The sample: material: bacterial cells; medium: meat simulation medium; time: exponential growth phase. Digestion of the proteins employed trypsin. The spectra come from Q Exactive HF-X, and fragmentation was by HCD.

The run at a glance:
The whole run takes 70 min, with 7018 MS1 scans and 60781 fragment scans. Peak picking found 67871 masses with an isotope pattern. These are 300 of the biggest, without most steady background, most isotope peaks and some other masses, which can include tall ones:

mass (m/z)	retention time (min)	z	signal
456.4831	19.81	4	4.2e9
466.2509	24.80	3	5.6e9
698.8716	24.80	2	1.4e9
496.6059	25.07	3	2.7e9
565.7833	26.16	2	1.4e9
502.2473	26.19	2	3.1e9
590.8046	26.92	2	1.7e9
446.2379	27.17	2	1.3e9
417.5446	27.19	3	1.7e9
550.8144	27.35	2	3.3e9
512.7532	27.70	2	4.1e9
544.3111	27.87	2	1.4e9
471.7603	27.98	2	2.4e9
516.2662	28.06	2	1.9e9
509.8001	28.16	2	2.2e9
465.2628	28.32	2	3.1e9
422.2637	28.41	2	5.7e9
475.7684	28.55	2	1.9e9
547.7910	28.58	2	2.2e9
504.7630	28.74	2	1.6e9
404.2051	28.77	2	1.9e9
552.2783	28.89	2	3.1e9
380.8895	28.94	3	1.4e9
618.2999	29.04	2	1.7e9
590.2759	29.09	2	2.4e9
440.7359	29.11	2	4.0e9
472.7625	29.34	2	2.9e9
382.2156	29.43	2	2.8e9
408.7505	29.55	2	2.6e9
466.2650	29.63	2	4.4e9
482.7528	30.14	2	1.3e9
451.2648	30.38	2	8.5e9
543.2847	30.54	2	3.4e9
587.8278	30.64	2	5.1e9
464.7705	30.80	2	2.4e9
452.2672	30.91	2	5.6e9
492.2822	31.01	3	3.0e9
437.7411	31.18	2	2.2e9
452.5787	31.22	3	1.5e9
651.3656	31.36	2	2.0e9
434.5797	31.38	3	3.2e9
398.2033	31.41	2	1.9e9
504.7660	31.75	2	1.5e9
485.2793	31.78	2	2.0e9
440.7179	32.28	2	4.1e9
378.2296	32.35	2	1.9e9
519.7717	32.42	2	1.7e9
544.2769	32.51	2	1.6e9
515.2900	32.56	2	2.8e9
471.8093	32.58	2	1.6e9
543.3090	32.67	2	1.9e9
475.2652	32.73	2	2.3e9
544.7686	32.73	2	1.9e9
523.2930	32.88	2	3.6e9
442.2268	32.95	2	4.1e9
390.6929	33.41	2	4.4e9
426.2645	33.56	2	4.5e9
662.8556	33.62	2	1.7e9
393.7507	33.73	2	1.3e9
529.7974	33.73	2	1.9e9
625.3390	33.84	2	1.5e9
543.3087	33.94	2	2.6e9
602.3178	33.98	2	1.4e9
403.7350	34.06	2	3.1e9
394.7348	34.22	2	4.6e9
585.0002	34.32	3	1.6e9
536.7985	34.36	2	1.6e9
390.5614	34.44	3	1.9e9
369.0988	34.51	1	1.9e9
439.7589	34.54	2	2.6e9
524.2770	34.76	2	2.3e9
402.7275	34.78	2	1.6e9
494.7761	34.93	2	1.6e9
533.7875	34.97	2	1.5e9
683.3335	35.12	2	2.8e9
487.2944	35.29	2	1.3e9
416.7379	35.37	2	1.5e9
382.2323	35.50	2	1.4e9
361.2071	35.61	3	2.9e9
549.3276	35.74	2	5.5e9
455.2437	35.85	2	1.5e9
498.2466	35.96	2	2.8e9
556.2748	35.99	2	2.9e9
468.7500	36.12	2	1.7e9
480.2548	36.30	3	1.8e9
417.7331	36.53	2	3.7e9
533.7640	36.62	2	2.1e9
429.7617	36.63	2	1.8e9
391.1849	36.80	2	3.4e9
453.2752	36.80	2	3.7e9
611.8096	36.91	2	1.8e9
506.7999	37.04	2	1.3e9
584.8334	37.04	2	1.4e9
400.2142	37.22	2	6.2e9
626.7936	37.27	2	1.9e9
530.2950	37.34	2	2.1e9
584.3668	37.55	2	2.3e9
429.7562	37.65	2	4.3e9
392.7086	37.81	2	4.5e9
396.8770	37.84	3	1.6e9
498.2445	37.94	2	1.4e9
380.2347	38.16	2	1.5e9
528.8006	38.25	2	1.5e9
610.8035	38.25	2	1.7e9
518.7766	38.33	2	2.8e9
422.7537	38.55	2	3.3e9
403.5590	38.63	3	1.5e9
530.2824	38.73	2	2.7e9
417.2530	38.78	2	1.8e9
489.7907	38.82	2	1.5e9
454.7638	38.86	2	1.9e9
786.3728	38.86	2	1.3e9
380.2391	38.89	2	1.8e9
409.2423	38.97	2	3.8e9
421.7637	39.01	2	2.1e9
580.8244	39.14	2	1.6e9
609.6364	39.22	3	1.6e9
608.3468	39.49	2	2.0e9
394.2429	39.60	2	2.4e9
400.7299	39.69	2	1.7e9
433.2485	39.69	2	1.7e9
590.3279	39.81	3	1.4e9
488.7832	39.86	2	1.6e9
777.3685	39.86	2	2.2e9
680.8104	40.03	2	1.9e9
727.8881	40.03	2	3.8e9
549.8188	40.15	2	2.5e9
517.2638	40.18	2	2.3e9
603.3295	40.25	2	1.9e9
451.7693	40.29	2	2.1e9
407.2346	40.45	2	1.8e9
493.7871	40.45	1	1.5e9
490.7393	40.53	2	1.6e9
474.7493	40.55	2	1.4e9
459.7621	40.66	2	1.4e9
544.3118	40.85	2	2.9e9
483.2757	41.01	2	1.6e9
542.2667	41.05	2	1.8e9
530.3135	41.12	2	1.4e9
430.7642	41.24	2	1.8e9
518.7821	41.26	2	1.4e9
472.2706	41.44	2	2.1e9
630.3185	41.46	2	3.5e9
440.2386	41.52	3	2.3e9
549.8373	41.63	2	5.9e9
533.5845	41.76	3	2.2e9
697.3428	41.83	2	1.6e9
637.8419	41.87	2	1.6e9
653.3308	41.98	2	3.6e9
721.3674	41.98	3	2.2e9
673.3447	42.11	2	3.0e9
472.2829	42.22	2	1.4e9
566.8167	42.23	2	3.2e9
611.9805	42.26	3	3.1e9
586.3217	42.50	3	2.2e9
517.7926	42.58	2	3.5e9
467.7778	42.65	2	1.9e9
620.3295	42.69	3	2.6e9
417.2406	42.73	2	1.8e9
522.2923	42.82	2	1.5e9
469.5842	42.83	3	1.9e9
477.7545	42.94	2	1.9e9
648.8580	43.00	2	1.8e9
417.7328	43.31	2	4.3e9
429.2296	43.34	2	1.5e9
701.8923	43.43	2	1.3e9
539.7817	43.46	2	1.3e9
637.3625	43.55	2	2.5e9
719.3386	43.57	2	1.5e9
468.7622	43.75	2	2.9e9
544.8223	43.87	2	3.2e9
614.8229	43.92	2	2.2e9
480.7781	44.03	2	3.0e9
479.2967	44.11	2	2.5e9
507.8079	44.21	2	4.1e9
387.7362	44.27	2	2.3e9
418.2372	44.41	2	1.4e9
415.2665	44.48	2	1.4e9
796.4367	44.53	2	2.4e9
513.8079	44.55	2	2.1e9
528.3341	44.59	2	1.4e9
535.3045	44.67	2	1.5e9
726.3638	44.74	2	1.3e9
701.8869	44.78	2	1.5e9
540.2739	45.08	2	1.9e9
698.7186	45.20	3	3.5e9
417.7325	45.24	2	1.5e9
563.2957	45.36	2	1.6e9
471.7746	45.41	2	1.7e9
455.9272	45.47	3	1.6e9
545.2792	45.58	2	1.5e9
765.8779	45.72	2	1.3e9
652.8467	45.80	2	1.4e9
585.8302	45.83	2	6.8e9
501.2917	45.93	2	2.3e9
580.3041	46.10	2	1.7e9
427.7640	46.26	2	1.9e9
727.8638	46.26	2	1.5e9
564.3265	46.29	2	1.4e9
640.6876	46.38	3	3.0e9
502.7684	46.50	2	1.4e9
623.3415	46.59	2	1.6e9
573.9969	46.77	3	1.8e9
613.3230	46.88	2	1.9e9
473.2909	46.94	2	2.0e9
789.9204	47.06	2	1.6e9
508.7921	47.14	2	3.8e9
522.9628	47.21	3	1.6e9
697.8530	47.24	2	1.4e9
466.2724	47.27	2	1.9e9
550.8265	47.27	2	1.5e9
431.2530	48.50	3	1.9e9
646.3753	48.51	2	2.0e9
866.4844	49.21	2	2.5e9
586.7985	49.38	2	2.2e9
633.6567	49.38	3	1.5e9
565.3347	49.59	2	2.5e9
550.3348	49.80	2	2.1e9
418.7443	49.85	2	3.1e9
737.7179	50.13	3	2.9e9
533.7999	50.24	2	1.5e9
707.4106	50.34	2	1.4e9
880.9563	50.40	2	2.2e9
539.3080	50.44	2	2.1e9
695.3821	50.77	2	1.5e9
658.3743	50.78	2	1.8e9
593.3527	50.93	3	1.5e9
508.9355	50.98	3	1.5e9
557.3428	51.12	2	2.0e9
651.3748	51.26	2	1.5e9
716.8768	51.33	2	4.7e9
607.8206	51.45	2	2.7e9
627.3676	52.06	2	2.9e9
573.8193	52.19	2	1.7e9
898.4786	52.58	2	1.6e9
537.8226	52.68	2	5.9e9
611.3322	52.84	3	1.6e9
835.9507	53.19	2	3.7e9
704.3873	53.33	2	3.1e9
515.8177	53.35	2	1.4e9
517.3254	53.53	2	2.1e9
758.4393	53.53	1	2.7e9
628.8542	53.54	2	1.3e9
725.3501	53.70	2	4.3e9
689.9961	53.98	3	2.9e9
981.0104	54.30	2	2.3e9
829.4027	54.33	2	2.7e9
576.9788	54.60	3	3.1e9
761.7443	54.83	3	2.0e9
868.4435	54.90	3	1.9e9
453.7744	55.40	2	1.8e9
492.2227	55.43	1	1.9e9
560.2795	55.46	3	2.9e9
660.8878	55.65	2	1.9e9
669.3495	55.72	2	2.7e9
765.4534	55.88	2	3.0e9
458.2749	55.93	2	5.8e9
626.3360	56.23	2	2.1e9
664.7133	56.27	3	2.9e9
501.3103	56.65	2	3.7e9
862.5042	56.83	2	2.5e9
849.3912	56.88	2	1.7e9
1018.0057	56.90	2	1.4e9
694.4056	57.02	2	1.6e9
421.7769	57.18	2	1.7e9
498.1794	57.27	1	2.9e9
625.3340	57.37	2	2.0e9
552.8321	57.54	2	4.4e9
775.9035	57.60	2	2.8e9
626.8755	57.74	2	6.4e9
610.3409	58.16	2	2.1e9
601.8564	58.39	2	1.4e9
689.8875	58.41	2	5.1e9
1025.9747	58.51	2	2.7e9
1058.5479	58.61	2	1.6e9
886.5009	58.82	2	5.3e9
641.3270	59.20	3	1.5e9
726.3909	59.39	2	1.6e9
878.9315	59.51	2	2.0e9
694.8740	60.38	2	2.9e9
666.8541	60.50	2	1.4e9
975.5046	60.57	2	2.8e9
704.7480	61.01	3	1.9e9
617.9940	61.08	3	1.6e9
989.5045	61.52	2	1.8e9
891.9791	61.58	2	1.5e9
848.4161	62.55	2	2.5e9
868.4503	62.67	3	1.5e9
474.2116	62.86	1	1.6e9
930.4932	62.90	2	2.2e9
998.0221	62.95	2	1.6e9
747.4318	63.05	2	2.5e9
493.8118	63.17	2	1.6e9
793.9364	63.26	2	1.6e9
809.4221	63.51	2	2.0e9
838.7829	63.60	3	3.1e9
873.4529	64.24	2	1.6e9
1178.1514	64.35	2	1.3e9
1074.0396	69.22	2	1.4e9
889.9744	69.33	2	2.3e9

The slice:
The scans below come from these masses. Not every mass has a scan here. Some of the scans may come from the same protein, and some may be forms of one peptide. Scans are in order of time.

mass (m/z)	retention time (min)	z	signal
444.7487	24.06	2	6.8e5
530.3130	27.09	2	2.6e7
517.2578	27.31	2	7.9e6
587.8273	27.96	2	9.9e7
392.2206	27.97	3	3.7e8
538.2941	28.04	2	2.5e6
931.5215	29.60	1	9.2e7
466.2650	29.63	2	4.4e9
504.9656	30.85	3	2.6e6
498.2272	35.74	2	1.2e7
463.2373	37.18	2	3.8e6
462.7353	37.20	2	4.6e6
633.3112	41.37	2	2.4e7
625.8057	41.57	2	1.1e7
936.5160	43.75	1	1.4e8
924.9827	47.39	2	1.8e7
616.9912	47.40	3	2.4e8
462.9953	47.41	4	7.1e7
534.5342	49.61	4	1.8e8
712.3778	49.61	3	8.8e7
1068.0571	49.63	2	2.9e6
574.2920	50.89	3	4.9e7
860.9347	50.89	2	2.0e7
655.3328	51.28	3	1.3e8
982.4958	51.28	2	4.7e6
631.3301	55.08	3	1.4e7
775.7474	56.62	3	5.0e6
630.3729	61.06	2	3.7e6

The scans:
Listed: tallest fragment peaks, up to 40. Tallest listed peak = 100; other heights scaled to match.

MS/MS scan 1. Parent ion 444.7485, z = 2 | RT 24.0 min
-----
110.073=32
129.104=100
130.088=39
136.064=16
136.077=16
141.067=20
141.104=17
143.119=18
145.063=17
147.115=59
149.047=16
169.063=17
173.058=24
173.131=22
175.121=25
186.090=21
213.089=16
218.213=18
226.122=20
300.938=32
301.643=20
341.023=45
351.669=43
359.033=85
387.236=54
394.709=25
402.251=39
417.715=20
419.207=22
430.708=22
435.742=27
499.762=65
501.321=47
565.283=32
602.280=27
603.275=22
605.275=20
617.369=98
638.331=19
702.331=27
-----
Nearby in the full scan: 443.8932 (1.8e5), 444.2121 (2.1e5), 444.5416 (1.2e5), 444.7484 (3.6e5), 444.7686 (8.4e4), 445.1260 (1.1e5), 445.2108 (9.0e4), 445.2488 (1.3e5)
What each peak is: {"129.10": "y1-18", "130.09": "y1-17", "145.06": "a2", "147.12": "y1", "173.06": "b2", "387.24": "y7^2", "435.74": "precursor-18^2", "617.37": "y5"}
Proposed peptide: DGVDNLKK (95%)
From: CsbD family protein (KII88_07710, A0AB35G0F8)

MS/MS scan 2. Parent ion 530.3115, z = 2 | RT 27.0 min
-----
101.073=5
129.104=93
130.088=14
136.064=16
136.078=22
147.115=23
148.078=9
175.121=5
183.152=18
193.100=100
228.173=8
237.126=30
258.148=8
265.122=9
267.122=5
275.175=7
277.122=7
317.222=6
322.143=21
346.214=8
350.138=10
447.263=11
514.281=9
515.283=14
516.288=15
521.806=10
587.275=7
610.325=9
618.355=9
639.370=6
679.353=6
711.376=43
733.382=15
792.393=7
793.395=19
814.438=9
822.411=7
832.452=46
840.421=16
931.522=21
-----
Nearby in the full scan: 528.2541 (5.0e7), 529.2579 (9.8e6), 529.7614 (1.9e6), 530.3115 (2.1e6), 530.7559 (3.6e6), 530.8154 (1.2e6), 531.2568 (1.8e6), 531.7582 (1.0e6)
What each peak is: {"129.10": "y1-18", "130.09": "y1-17", "147.12": "y1", "228.17": "b2", "317.22": "y3", "618.36": "y6", "733.38": "y7", "814.44": "b8", "832.45": "y8", "931.52": "y9"}
Proposed peptide: KVVDATEAVK (99%)
From: CsbD family protein (KII88_07710, A0AB35G0F8)

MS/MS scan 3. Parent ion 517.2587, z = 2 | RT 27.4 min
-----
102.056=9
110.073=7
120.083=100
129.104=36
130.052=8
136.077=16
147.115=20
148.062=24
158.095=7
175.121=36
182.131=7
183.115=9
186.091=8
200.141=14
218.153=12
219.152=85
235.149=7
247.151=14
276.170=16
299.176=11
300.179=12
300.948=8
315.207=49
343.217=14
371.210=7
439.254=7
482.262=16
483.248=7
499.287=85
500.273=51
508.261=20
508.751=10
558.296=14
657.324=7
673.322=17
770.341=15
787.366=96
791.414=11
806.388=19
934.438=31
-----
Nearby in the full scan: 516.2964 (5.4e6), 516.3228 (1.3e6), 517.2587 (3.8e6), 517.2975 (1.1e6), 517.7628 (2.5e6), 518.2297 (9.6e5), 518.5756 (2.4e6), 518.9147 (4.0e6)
What each peak is: {"102.06": "E immonium", "120.08": "F immonium", "129.10": "y1-18", "147.12": "y1", "200.14": "y2-18", "218.15": "y2", "219.15": "a2", "315.21": "y3", "558.30": "y5", "673.32": "y6", "770.34": "y7-17", "787.37": "y7", "934.44": "y8"}
Proposed peptide: VFNDNEPAK (99%)
From: Nucleoid-associated protein (KII88_08585, A0AB35G1A3)

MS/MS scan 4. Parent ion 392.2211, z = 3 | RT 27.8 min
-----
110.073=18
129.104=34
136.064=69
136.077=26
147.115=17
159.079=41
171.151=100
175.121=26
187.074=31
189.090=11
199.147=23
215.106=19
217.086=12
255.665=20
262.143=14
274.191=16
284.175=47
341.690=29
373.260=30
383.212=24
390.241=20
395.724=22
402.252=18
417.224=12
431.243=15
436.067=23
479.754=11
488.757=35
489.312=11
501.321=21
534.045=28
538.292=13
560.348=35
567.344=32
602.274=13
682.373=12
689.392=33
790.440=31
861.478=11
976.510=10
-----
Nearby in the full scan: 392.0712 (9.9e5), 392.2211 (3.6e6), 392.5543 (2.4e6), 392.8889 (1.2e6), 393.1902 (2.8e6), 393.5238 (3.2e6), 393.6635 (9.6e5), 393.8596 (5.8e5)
What each peak is: {"129.10": "y1-18", "147.12": "y1", "171.15": "a2", "199.15": "b2", "262.14": "y2", "390.24": "y3", "395.72": "y7^2", "431.24": "y8^2", "479.75": "y9-18^2", "488.76": "y9^2", "489.31": "y4", "538.29": "y10^2", "560.35": "y5", "689.39": "y6", "790.44": "y7", "861.48": "y8", "976.51": "y9"}
Proposed peptide: VVDATEAVKDK (99%)
From: CsbD family protein (KII88_07710, A0AB35G0F8)

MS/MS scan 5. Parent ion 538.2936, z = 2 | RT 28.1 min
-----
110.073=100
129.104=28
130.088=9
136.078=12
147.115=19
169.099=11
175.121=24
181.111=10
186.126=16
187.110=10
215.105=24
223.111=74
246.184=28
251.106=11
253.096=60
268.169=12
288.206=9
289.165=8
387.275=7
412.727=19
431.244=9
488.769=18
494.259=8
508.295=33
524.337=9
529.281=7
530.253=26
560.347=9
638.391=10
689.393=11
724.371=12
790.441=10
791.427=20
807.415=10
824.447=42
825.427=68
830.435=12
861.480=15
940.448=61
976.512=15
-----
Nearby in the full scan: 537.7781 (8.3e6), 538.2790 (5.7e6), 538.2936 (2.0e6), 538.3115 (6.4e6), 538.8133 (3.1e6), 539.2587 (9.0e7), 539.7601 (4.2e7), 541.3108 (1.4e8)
Compared with scan 4, this peptide measures about 99.07 Da lighter. Shared peaks include scan 4's y1, y5, y6, y7, y8, y8^2 and y9.
What each peak is: {"129.10": "y1-18", "130.09": "y1-17", "147.12": "y1", "187.11": "a2", "215.11": "b2", "431.24": "y8^2", "560.35": "y5", "689.39": "y6", "790.44": "y7", "861.48": "y8", "976.51": "y9"}
Proposed peptide: VDATEAVKDK (99%)
From: CsbD family protein (KII88_07710, A0AB35G0F8)

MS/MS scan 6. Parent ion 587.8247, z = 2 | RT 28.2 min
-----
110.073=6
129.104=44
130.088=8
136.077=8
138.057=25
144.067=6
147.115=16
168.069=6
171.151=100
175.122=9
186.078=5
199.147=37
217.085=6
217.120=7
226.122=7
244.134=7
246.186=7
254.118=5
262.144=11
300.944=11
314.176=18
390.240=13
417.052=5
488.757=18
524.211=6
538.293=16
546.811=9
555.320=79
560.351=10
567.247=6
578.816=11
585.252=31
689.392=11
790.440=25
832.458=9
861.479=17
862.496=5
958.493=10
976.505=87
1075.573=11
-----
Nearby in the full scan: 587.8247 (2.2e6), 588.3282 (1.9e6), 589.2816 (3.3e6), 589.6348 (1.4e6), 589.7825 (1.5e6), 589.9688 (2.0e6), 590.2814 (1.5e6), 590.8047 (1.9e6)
The same neutral mass as scan 4, at another charge and at about the same time. Recurring here: that scan's y3, y5, y6, y7, y8, y9, y9^2 and y10^2.
What each peak is: {"129.10": "y1-18", "130.09": "y1-17", "147.12": "y1", "171.15": "a2", "199.15": "b2", "244.13": "y2-18", "262.14": "y2", "314.18": "b3", "390.24": "y3", "488.76": "y9^2", "538.29": "y10^2", "560.35": "y5", "578.82": "precursor-18^2", "689.39": "y6", "790.44": "y7", "861.48": "y8", "958.49": "y9-18", "976.51": "y9", "1075.57": "y10"}
Proposed peptide: VVDATEAVKDK (99%)
From: CsbD family protein (KII88_07710, A0AB35G0F8)

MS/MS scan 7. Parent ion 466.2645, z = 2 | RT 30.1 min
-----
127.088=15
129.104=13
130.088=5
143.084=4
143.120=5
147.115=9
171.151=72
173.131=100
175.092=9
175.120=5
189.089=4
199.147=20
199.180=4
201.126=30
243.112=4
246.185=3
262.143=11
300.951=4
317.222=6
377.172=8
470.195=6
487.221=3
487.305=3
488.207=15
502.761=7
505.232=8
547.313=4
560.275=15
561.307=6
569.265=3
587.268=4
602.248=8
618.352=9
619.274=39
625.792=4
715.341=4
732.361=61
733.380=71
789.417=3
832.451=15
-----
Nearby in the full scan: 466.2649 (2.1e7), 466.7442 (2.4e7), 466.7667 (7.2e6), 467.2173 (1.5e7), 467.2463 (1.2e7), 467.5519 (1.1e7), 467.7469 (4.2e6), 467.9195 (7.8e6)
Against scan 2, the neutral mass is about 128.09 Da lighter. Recurring here: scan 2's y1, y3, y6, y7 and y8.
What each peak is: {"129.10": "y1-18", "130.09": "y1-17", "147.12": "y1", "171.15": "a2", "199.15": "b2", "246.19": "y2", "317.22": "y3", "547.31": "y5", "618.35": "y6", "733.38": "y7", "832.45": "y8"}
Proposed peptide: VVDATEAVK (99%)
From: CsbD family protein (KII88_07710, A0AB35G0F8)

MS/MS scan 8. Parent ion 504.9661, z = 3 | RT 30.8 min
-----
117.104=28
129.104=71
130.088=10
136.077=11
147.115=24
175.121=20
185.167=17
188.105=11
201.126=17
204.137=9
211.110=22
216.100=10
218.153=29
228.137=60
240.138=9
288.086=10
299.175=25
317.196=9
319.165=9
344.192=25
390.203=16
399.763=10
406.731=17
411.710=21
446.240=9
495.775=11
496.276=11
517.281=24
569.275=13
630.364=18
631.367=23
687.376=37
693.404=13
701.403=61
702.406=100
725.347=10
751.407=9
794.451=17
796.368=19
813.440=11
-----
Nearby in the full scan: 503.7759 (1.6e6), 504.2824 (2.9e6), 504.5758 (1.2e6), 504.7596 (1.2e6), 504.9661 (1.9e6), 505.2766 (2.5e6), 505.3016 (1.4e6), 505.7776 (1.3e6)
What each peak is: {"129.10": "y1-18", "130.09": "y1-17", "147.12": "y1", "344.19": "y6^2", "687.38": "y6"}
Proposed peptide: KIVDKEIPVENTK (60%)
From: Nucleoid-associated protein (KII88_08585, A0AB35G1A3), if the peptide is right

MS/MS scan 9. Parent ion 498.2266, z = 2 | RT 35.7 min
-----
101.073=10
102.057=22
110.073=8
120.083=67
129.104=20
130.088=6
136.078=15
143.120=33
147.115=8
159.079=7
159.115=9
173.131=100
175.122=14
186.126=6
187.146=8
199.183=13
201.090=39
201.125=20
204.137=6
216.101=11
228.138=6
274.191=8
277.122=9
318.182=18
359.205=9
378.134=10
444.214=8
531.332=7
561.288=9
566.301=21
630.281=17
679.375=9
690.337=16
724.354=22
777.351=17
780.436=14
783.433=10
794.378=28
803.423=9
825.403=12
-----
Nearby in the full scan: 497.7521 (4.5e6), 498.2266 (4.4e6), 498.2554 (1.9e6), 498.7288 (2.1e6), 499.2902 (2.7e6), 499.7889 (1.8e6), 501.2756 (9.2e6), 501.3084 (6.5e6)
What each peak is: {"120.08": "F immonium", "201.09": "y2-18", "444.21": "b4", "630.28": "b6", "777.35": "b7"}
Proposed peptide: DKAEDAFEA (50%)
From: CsbD family protein (KII88_07710, A0AB35G0F8), if the peptide is right

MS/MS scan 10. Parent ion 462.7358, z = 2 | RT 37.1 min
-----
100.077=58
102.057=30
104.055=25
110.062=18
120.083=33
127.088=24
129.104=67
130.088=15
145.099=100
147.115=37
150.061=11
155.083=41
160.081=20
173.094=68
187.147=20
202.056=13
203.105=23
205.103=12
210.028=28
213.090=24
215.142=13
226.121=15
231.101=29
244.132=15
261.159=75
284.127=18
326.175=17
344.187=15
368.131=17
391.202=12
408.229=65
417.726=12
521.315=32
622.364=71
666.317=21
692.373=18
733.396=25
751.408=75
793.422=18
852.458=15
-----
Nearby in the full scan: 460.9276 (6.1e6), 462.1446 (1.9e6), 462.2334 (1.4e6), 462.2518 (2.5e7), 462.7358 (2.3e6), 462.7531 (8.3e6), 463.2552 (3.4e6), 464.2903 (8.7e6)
What each peak is: {"104.06": "M immonium", "130.09": "y1-17", "147.12": "y1", "205.10": "a2", "692.37": "y6", "793.42": "y7"}
Proposed peptide: MTTELAMK (70%)
From: Nucleoid-associated protein (KII88_08585, A0AB35G1A3), if the peptide is right

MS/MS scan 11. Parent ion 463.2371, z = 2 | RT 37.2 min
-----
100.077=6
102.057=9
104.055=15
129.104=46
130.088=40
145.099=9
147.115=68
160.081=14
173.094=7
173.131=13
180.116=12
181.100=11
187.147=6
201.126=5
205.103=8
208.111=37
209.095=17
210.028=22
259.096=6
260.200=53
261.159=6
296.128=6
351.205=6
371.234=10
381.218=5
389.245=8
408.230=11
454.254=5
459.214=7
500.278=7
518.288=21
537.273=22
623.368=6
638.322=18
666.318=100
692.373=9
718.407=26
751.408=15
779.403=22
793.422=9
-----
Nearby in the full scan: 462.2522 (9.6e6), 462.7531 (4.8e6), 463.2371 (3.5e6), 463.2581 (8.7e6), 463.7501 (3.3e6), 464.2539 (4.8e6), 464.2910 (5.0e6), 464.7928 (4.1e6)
What each peak is: {"104.06": "M immonium", "130.09": "y1-17", "147.12": "y1", "205.10": "a2", "692.37": "y6", "793.42": "y7"}
Proposed peptide: MTTELAMK at M+1 (60%)
From: Nucleoid-associated protein (KII88_08585, A0AB35G1A3), if the peptide is right

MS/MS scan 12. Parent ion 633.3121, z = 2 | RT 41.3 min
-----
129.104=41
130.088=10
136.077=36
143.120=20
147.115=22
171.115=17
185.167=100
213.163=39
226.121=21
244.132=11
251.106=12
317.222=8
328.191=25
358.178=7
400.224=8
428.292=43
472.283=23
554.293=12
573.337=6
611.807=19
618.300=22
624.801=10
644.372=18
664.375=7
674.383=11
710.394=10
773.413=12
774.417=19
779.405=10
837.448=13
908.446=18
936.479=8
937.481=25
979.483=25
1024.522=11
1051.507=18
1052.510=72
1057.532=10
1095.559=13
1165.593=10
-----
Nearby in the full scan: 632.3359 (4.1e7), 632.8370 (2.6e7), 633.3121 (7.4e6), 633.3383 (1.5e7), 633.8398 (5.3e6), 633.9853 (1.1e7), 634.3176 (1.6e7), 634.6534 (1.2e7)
What each peak is: {"129.10": "y1-18", "130.09": "y1-17", "147.12": "y1", "317.22": "y3", "358.18": "b3", "554.29": "y10^2", "624.80": "precursor-17^2", "664.38": "y6", "779.41": "y7", "908.45": "y8", "979.48": "y9"}
Proposed peptide: (carb)-DKAEDAFEAVK (80%)
From: CsbD family protein (KII88_07710, A0AB35G0F8), if the peptide is right

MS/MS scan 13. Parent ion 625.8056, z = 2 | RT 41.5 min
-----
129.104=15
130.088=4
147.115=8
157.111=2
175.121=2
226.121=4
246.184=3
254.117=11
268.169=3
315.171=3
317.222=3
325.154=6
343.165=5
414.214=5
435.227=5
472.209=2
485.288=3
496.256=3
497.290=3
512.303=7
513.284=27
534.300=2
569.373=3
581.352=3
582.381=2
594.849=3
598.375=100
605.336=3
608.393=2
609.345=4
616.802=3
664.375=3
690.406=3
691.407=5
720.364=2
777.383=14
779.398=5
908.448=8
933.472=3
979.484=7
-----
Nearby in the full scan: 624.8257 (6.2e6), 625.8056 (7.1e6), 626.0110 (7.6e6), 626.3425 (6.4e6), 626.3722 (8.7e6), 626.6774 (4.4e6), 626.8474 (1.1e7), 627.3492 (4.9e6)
What each peak is: {"129.10": "y1-18", "130.09": "y1-17", "147.12": "y1", "246.18": "y2", "254.12": "b2-18", "315.17": "a3", "317.22": "y3", "325.15": "b3-18", "343.17": "b3", "472.21": "b4", "616.80": "precursor-18^2", "664.38": "y6", "779.40": "y7", "908.45": "y8", "979.48": "y9"}
Proposed peptide: (fo)-DKAEDAFEAVK (85%)
From: CsbD family protein (KII88_07710, A0AB35G0F8)

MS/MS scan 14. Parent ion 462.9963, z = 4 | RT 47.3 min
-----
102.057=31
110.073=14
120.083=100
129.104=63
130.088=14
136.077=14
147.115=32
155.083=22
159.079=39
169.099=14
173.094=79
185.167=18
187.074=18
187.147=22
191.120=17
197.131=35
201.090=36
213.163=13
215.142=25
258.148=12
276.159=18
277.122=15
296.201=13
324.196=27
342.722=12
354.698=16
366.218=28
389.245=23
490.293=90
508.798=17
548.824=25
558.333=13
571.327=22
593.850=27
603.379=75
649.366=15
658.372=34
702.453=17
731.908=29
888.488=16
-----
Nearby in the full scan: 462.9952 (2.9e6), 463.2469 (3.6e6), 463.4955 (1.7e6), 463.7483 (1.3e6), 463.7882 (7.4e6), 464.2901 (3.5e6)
What each peak is: {"102.06": "E immonium", "120.08": "F immonium", "129.10": "y1-18", "130.09": "y1-17", "147.12": "y1", "173.09": "a2", "201.09": "b2", "508.80": "y9^2", "558.33": "y10^2", "593.85": "y11^2", "649.37": "y12-18^2", "658.37": "y12^2", "731.91": "y13^2", "888.49": "y8"}
Proposed peptide: AEDAFEAVKDGVDNLKK (99%)
From: CsbD family protein (KII88_07710, A0AB35G0F8)

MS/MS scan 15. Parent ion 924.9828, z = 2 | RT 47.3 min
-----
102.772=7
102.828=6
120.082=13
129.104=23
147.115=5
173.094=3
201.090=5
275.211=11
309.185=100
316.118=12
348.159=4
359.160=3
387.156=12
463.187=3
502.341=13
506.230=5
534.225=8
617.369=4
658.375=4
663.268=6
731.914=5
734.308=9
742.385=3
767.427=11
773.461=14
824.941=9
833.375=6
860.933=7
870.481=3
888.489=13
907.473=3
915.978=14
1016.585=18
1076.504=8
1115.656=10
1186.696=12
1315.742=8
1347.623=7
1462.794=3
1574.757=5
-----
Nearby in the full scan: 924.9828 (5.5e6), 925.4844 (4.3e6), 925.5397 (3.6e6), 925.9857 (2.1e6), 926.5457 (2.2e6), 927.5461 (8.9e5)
Same neutral mass as scan 14, in a different charge state and at about the same time. The peaks in common include scan 14's b2, y1, y8, y12^2 and y13^2.
What each peak is: {"120.08": "F immonium", "129.10": "y1-18", "147.12": "y1", "173.09": "a2", "201.09": "b2", "275.21": "y2", "316.12": "b3", "348.16": "int. AFE", "359.16": "a4", "387.16": "b4", "463.19": "int. EDAF", "502.34": "y4", "506.23": "a5", "534.23": "b5", "617.37": "y5", "658.38": "y12^2", "663.27": "b6", "731.91": "y13^2", "734.31": "b7", "767.43": "y14^2", "773.46": "y7", "824.94": "y15^2", "833.38": "b8", "870.48": "y8-18", "888.49": "y8", "915.98": "precursor-18^2", "1016.59": "y9", "1076.50": "b10", "1115.66": "y10", "1186.70": "y11", "1315.74": "y12", "1347.62": "b13", "1574.76": "b15"}
Proposed peptide: AEDAFEAVKDGVDNLKK (99%)
From: CsbD family protein (KII88_07710, A0AB35G0F8)

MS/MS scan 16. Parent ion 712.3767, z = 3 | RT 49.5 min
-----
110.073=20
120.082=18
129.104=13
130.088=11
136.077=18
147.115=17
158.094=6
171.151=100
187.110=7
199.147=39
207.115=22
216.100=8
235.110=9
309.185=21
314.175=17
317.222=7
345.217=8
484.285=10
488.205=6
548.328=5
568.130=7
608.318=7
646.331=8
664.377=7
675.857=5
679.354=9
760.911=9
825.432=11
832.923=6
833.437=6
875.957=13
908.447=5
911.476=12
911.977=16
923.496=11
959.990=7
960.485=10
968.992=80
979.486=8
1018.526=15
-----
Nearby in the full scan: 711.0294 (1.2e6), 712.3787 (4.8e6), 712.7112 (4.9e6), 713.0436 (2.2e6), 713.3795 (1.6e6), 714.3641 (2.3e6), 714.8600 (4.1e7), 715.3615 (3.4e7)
Against scan 4, the neutral mass is about 960.47 Da heavier. The peaks in common include that scan's b2 and y1. Shifted by that mass, divided by the ion's charge: scan 4's y7^2 to 875.96 (y16^2 here), y8^2 to 911.48 (y17^2 here), y9^2 to 968.99 (y18^2 here), y10^2 to 1018.53 (y19^2 here).
What each peak is: {"120.08": "F immonium", "129.10": "y1-18", "130.09": "y1-17", "147.12": "y1", "171.15": "a2", "199.15": "b2", "314.18": "b3", "317.22": "y3", "646.33": "y18^3", "664.38": "y6", "675.86": "y12^2", "679.35": "y19^3", "760.91": "y14^2", "825.43": "y15^2", "875.96": "y16^2", "908.45": "y8", "911.48": "y17^2", "911.98": "y17^2 isotope", "959.99": "y18-18^2", "960.49": "y18-17^2", "968.99": "y18^2", "979.49": "y9", "1018.53": "y19^2"}
Proposed peptide: VVDATEAVKDKAEDAFEAVK (99%)
From: CsbD family protein (KII88_07710, A0AB35G0F8)

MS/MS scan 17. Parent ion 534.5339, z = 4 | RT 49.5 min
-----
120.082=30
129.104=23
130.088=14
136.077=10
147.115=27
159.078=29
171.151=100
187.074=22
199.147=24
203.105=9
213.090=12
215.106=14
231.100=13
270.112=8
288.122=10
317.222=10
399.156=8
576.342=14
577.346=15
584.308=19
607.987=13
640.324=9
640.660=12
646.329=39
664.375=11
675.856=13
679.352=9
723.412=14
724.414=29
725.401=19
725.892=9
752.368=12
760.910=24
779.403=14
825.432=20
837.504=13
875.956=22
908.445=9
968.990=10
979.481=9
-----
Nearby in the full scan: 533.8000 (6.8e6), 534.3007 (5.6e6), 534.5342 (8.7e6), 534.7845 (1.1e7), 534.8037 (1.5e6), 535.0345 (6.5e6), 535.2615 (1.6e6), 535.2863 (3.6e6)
The same neutral mass as scan 16, in a different charge state and at about the same time. The peaks in common include that scan's y9, y12^2, y14^2, y15^2, y16^2, y18^2, y18^3 and y19^3.
What each peak is: {"120.08": "F immonium", "129.10": "y1-18", "130.09": "y1-17", "147.12": "y1", "159.08": "int. DA-28", "171.15": "a2", "187.07": "int. DA", "199.15": "b2", "203.11": "int. TE-28", "213.09": "int. TE-18", "215.11": "int. VD", "231.10": "int. TE", "270.11": "int. DAT-18", "288.12": "int. DAT", "317.22": "y3", "584.31": "y16^3", "607.99": "y17^3", "646.33": "y18^3", "664.38": "y6", "675.86": "y12^2", "679.35": "y19^3", "760.91": "y14^2", "779.40": "y7", "825.43": "y15^2", "875.96": "y16^2", "908.45": "y8", "968.99": "y18^2", "979.48": "y9"}
Proposed peptide: VVDATEAVKDKAEDAFEAVK (99%)
From: CsbD family protein (KII88_07710, A0AB35G0F8)

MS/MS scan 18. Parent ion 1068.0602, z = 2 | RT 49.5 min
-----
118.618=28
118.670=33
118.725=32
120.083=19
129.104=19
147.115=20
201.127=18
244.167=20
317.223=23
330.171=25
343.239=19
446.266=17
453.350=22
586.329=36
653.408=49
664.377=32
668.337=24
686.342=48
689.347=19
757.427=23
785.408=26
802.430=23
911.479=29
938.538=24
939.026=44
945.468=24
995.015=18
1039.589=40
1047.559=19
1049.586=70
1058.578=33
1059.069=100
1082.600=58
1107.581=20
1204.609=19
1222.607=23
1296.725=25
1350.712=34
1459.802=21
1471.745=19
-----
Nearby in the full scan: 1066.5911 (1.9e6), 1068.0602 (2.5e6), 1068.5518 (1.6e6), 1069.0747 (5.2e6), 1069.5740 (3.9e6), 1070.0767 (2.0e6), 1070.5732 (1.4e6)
The same neutral mass as scan 17, at another charge and at about the same time. Shared peaks include scan 17's y1, y3 and y6.
What each peak is: {"120.08": "F immonium", "129.10": "y1-18", "147.12": "y1", "317.22": "y3", "446.27": "y4", "664.38": "y6", "668.34": "b7-18", "686.34": "b7", "785.41": "b8", "911.48": "y17^2", "945.47": "b18^2", "995.02": "b19^2", "1059.07": "precursor-18^2", "1107.58": "y10", "1204.61": "y11-18", "1222.61": "y11", "1350.71": "y12", "1471.75": "b14"}
Proposed peptide: VVDATEAVKDKAEDAFEAVK (99%)
From: CsbD family protein (KII88_07710, A0AB35G0F8)

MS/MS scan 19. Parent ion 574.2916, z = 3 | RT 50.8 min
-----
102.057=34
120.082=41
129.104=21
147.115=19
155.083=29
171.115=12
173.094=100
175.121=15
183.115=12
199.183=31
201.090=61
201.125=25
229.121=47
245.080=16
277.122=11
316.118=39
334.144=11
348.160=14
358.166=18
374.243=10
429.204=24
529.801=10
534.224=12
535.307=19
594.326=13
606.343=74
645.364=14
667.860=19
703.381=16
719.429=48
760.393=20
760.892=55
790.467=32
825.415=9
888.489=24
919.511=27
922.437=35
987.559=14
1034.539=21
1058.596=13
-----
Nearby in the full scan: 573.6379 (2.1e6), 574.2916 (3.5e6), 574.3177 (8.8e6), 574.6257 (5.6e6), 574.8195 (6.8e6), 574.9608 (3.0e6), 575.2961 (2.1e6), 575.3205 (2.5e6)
Compared with scan 15, this peptide measures about 128.10 Da lighter. Recurring here: that scan's b2, b3, b5 and y1. Shifted by that mass: that scan's y4 to 374.24 (y3 here), y7 to 645.36 (y6 here), y8 to 760.39 (y7 here), y9 to 888.49 (y8 here), y10 to 987.56 (y9 here).
What each peak is: {"102.06": "E immonium", "120.08": "F immonium", "129.10": "y1-18", "147.12": "y1", "171.12": "int. AV", "173.09": "a2", "201.09": "b2", "245.08": "int. ED", "277.12": "int. FE", "316.12": "b3", "334.14": "int. DAF", "348.16": "int. AFE", "374.24": "y3", "529.80": "y10^2", "534.22": "b5", "594.33": "y11^2", "645.36": "y6", "667.86": "y12^2", "703.38": "y13^2", "760.39": "y7", "760.89": "y14^2", "825.42": "y15^2", "888.49": "y8", "987.56": "y9", "1058.60": "y10"}
Proposed peptide: AEDAFEAVKDGVDNLK (99%)
From: CsbD family protein (KII88_07710, A0AB35G0F8)
Likely co-fragmented peptide: LDEAIANFVR/2 at m/z 574.31, with y1 175.12, b2 229.12, b3 358.17, b4 429.20, y4 535.31, y5 606.34, y6 719.43, y7 790.47, y8 919.51, y9 1034.54

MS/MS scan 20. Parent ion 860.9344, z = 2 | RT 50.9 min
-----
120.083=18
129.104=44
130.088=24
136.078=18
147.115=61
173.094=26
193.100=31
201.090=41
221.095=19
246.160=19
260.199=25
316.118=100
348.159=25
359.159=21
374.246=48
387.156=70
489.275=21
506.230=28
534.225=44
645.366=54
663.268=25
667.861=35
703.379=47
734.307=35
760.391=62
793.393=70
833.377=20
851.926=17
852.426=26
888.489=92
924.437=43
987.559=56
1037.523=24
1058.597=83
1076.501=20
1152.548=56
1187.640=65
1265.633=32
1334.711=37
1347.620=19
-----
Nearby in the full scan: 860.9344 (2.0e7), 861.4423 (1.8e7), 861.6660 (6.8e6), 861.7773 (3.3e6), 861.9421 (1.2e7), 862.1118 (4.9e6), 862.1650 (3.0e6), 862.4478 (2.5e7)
The same neutral mass as scan 19, in a different charge state and at about the same time. The peaks in common include that scan's y3, y6, y7, y8, y9, y10, y12^2 and y13^2.
What each peak is: {"120.08": "F immonium", "129.10": "y1-18", "130.09": "y1-17", "147.12": "y1", "173.09": "a2", "201.09": "b2", "260.20": "y2", "316.12": "b3", "348.16": "int. AFE", "359.16": "a4", "374.25": "y3", "387.16": "b4", "489.28": "y4", "506.23": "a5", "534.23": "b5", "645.37": "y6", "663.27": "b6", "667.86": "y12^2", "703.38": "y13^2", "734.31": "b7", "760.39": "y7", "833.38": "b8", "851.93": "precursor-18^2", "852.43": "precursor-17^2", "888.49": "y8", "987.56": "y9", "1058.60": "y10", "1076.50": "b10", "1187.64": "y11", "1334.71": "y12", "1347.62": "b13"}
Proposed peptide: AEDAFEAVKDGVDNLK (99%)
From: CsbD family protein (KII88_07710, A0AB35G0F8)
Likely co-fragmented peptide: LASGQIDIMPTYADAR/2 at m/z 861.44, with y2 246.16, y7 793.39, y8 924.44, y9 1037.52, y10 1152.55, y11 1265.63

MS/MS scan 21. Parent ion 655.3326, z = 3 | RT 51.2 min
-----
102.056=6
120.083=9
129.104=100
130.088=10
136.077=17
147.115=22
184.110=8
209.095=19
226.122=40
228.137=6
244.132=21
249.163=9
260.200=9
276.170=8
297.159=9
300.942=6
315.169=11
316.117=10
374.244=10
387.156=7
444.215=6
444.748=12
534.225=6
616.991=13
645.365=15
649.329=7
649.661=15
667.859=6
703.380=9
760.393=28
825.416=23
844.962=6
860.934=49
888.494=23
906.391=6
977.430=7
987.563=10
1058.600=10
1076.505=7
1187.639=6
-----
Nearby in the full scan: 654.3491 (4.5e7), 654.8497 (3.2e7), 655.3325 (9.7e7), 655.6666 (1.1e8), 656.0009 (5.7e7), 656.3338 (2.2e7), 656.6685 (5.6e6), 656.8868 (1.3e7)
Against scan 20, this peptide measures about 243.12 Da heavier. Shared peaks include scan 20's y6, y7, y8, y9, y10, y11, y12^2 and y13^2. Moved by the same mass: scan 20's b2 to 444.22 (b4 here), b6 to 906.39 (b8 here), b7 to 977.43 (b9 here), b8 to 1076.51 (b10 here).
What each peak is: {"102.06": "E immonium", "120.08": "F immonium", "129.10": "y1-18", "130.09": "y1-17", "147.12": "y1", "226.12": "b2-18", "228.14": "int. NL", "244.13": "b2", "260.20": "y2", "297.16": "b3-18", "315.17": "b3", "316.12": "int. AED", "374.24": "y3", "387.16": "int. AEDA", "444.22": "b4", "444.75": "y8^2", "616.99": "y17^3", "645.37": "y6", "649.33": "precursor-18^3", "649.66": "precursor-17^3", "667.86": "y12^2", "703.38": "y13^2", "760.39": "y7", "825.42": "y15^2", "860.93": "y16^2", "888.49": "y8", "906.39": "b8", "977.43": "b9", "987.56": "y9", "1058.60": "y10", "1076.51": "b10", "1187.64": "y11"}
Proposed peptide: DKAEDAFEAVKDGVDNLK (99%)
From: CsbD family protein (KII88_07710, A0AB35G0F8)

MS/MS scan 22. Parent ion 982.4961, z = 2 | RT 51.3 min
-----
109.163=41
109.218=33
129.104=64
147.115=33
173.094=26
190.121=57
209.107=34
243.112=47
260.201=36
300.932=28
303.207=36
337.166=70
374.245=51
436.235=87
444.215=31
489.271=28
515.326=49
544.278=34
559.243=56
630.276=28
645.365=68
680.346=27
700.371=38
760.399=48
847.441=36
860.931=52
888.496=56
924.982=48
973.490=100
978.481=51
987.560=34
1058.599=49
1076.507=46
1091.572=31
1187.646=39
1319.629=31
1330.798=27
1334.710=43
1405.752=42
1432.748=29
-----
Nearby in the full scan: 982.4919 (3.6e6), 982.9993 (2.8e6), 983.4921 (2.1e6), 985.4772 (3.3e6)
Same neutral mass as scan 21, in a different charge state and at about the same time. Shared peaks include scan 21's y3, y6, y7, y8, y9, y10, y11 and y16^2.
What each peak is: {"129.10": "y1-18", "147.12": "y1", "260.20": "y2", "374.25": "y3", "444.22": "b4", "489.27": "y4", "559.24": "b5", "630.28": "b6", "645.37": "y6", "760.40": "y7", "860.93": "y16^2", "888.50": "y8", "924.98": "y17^2", "973.49": "precursor-18^2", "987.56": "y9", "1058.60": "y10", "1076.51": "b10", "1187.65": "y11", "1319.63": "b12", "1334.71": "y12", "1405.75": "y13"}
Proposed peptide: DKAEDAFEAVKDGVDNLK (99%)
From: CsbD family protein (KII88_07710, A0AB35G0F8)

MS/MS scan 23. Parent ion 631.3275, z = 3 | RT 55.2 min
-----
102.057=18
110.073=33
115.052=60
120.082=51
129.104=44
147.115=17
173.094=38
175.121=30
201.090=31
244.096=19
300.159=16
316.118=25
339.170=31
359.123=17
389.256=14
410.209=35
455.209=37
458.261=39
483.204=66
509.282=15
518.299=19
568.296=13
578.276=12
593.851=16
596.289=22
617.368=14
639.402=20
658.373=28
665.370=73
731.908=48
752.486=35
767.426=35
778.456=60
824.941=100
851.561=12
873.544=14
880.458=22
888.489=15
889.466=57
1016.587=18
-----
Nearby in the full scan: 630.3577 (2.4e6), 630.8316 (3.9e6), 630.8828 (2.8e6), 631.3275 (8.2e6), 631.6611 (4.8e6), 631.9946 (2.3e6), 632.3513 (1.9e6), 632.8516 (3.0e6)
Relative to scan 14, this peptide measures about 43.00 Da heavier. The peaks in common include that scan's y1, y8, y11^2, y12^2 and y13^2. Shifted by that mass: that scan's b2 to 244.10.
What each peak is: {"102.06": "E immonium", "115.05": "b1", "120.08": "F immonium", "129.10": "y1-18", "147.12": "y1", "173.09": "int. EA-28", "201.09": "int. EA", "244.10": "b2", "300.16": "int. EAV", "316.12": "int. EDA", "359.12": "b3", "593.85": "y11^2", "617.37": "y5", "658.37": "y12^2", "731.91": "y13^2", "767.43": "y14^2", "824.94": "y15^2", "880.46": "y16-18^2", "888.49": "y8", "889.47": "y16^2", "1016.59": "y9"}
Proposed peptide: (carb)-AEDAFEAVKDGVDNLKK (60%)
From: CsbD family protein (KII88_07710, A0AB35G0F8), if the peptide is right

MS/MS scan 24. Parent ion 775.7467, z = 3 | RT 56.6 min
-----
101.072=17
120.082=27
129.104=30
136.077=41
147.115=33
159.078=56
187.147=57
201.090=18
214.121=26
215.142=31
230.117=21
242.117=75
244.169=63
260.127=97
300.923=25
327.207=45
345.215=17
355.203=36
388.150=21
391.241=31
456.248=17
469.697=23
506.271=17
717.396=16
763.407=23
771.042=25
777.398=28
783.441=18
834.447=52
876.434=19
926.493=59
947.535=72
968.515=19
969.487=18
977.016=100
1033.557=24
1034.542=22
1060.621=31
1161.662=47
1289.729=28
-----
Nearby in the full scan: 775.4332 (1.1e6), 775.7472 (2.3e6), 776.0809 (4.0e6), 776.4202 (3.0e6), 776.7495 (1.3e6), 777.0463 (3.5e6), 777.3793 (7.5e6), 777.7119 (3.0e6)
What each peak is: {"101.07": "Q immonium", "120.08": "F immonium", "129.10": "y1-18", "136.08": "Y immonium", "147.12": "y1", "159.08": "b2", "187.15": "int. TI-28", "201.09": "int. AE", "215.14": "int. TI", "230.12": "int. QT", "242.12": "b3-18", "244.17": "y2", "260.13": "b3", "355.20": "b4-18", "388.15": "int. TGND", "391.24": "y3", "456.25": "b5-18", "506.27": "y4", "763.41": "y6", "783.44": "y13^2", "834.45": "y7", "926.49": "y16^2", "947.54": "y8", "977.02": "y17^2", "1033.56": "y18^2", "1060.62": "y9", "1161.66": "y10", "1289.73": "y11"}
Proposed peptide: TGTITGNDYLQTILAEKDFPK (99%)
From: Nucleoid-associated protein (KII88_08585, A0AB35G1A3)

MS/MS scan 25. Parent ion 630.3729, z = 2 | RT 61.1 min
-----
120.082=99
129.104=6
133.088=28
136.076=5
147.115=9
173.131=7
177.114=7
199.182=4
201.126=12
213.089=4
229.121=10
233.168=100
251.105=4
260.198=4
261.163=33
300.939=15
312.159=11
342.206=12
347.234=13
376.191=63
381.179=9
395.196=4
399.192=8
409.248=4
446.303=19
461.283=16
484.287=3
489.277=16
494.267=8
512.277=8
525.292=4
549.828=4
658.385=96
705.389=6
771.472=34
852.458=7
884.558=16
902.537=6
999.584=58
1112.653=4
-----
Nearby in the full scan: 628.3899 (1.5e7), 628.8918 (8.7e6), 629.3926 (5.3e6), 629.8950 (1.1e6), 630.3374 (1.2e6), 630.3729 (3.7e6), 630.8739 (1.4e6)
What each peak is: {"120.08": "F immonium", "129.10": "y1-18", "147.12": "y1", "173.13": "int. SI-28", "201.13": "int. SI", "213.09": "int. PD", "229.12": "int. LD", "233.17": "a2", "260.20": "y2", "261.16": "b2", "312.16": "int. PDV", "342.21": "int. LDI", "347.23": "y3", "376.19": "b3", "399.19": "int. PDVS", "446.30": "y4", "461.28": "a4", "489.28": "b4", "512.28": "int. PDVSI", "658.39": "y6", "771.47": "y7", "884.56": "y8", "999.58": "y9"}
Proposed peptide: FLDIIPDVSIK (99%)
From: Nucleoid-associated protein (KII88_08585, A0AB35G1A3)

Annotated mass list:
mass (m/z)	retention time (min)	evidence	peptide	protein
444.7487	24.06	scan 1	DGVDNLKK	CsbD family protein (A0AB35G0F8)
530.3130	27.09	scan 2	KVVDATEAVK	CsbD family protein (A0AB35G0F8)
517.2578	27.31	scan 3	VFNDNEPAK	Nucleoid-associated protein (A0AB35G1A3)
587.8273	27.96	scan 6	VVDATEAVKDK	CsbD family protein (A0AB35G0F8)
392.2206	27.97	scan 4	VVDATEAVKDK	CsbD family protein (A0AB35G0F8)
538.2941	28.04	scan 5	VDATEAVKDK	CsbD family protein (A0AB35G0F8)
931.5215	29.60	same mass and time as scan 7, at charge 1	VVDATEAVK	CsbD family protein (A0AB35G0F8)
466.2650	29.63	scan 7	VVDATEAVK	CsbD family protein (A0AB35G0F8)
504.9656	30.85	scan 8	KIVDKEIPVENTK (uncertain)	Nucleoid-associated protein (A0AB35G1A3), if the peptide is right
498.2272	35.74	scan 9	DKAEDAFEA (only a guess)	CsbD family protein (A0AB35G0F8), if the peptide is right
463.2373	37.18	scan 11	MTTELAMK at M+1 (uncertain)	Nucleoid-associated protein (A0AB35G1A3), if the peptide is right
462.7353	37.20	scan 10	MTTELAMK (uncertain)	Nucleoid-associated protein (A0AB35G1A3), if the peptide is right
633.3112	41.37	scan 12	(carb)-DKAEDAFEAVK (uncertain)	CsbD family protein (A0AB35G0F8), if the peptide is right
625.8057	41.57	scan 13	(fo)-DKAEDAFEAVK	CsbD family protein (A0AB35G0F8)
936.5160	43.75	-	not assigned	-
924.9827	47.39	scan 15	AEDAFEAVKDGVDNLKK	CsbD family protein (A0AB35G0F8)
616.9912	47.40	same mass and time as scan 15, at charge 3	AEDAFEAVKDGVDNLKK	CsbD family protein (A0AB35G0F8)
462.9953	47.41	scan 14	AEDAFEAVKDGVDNLKK	CsbD family protein (A0AB35G0F8)
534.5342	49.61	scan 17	VVDATEAVKDKAEDAFEAVK	CsbD family protein (A0AB35G0F8)
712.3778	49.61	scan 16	VVDATEAVKDKAEDAFEAVK	CsbD family protein (A0AB35G0F8)
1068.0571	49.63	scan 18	VVDATEAVKDKAEDAFEAVK	CsbD family protein (A0AB35G0F8)
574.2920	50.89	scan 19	AEDAFEAVKDGVDNLK	CsbD family protein (A0AB35G0F8)
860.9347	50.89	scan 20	AEDAFEAVKDGVDNLK	CsbD family protein (A0AB35G0F8)
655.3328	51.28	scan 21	DKAEDAFEAVKDGVDNLK	CsbD family protein (A0AB35G0F8)
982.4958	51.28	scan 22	DKAEDAFEAVKDGVDNLK	CsbD family protein (A0AB35G0F8)
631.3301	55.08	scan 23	(carb)-AEDAFEAVKDGVDNLKK (uncertain)	CsbD family protein (A0AB35G0F8), if the peptide is right
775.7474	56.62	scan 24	TGTITGNDYLQTILAEKDFPK	Nucleoid-associated protein (A0AB35G1A3)
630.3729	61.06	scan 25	FLDIIPDVSIK	Nucleoid-associated protein (A0AB35G1A3)

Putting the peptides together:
- Scans 1, 2, 4, 5, 6, 7, 13, 14, 15, 16, 17, 18, 19, 20, 21 and 22: 10 peptides of CsbD family protein (KII88_07710, A0AB35G0F8). These scans cover residues 47-75 of its 75 residues. Scans 9, 12 and 23 may belong here too.
- Scans 3, 24 and 25: 3 peptides of Nucleoid-associated protein (KII88_08585, A0AB35G1A3). These scans cover residues 50-70, 181-191 and 242-250 of its 330 residues. Scans 8, 10 and 11 may belong here too.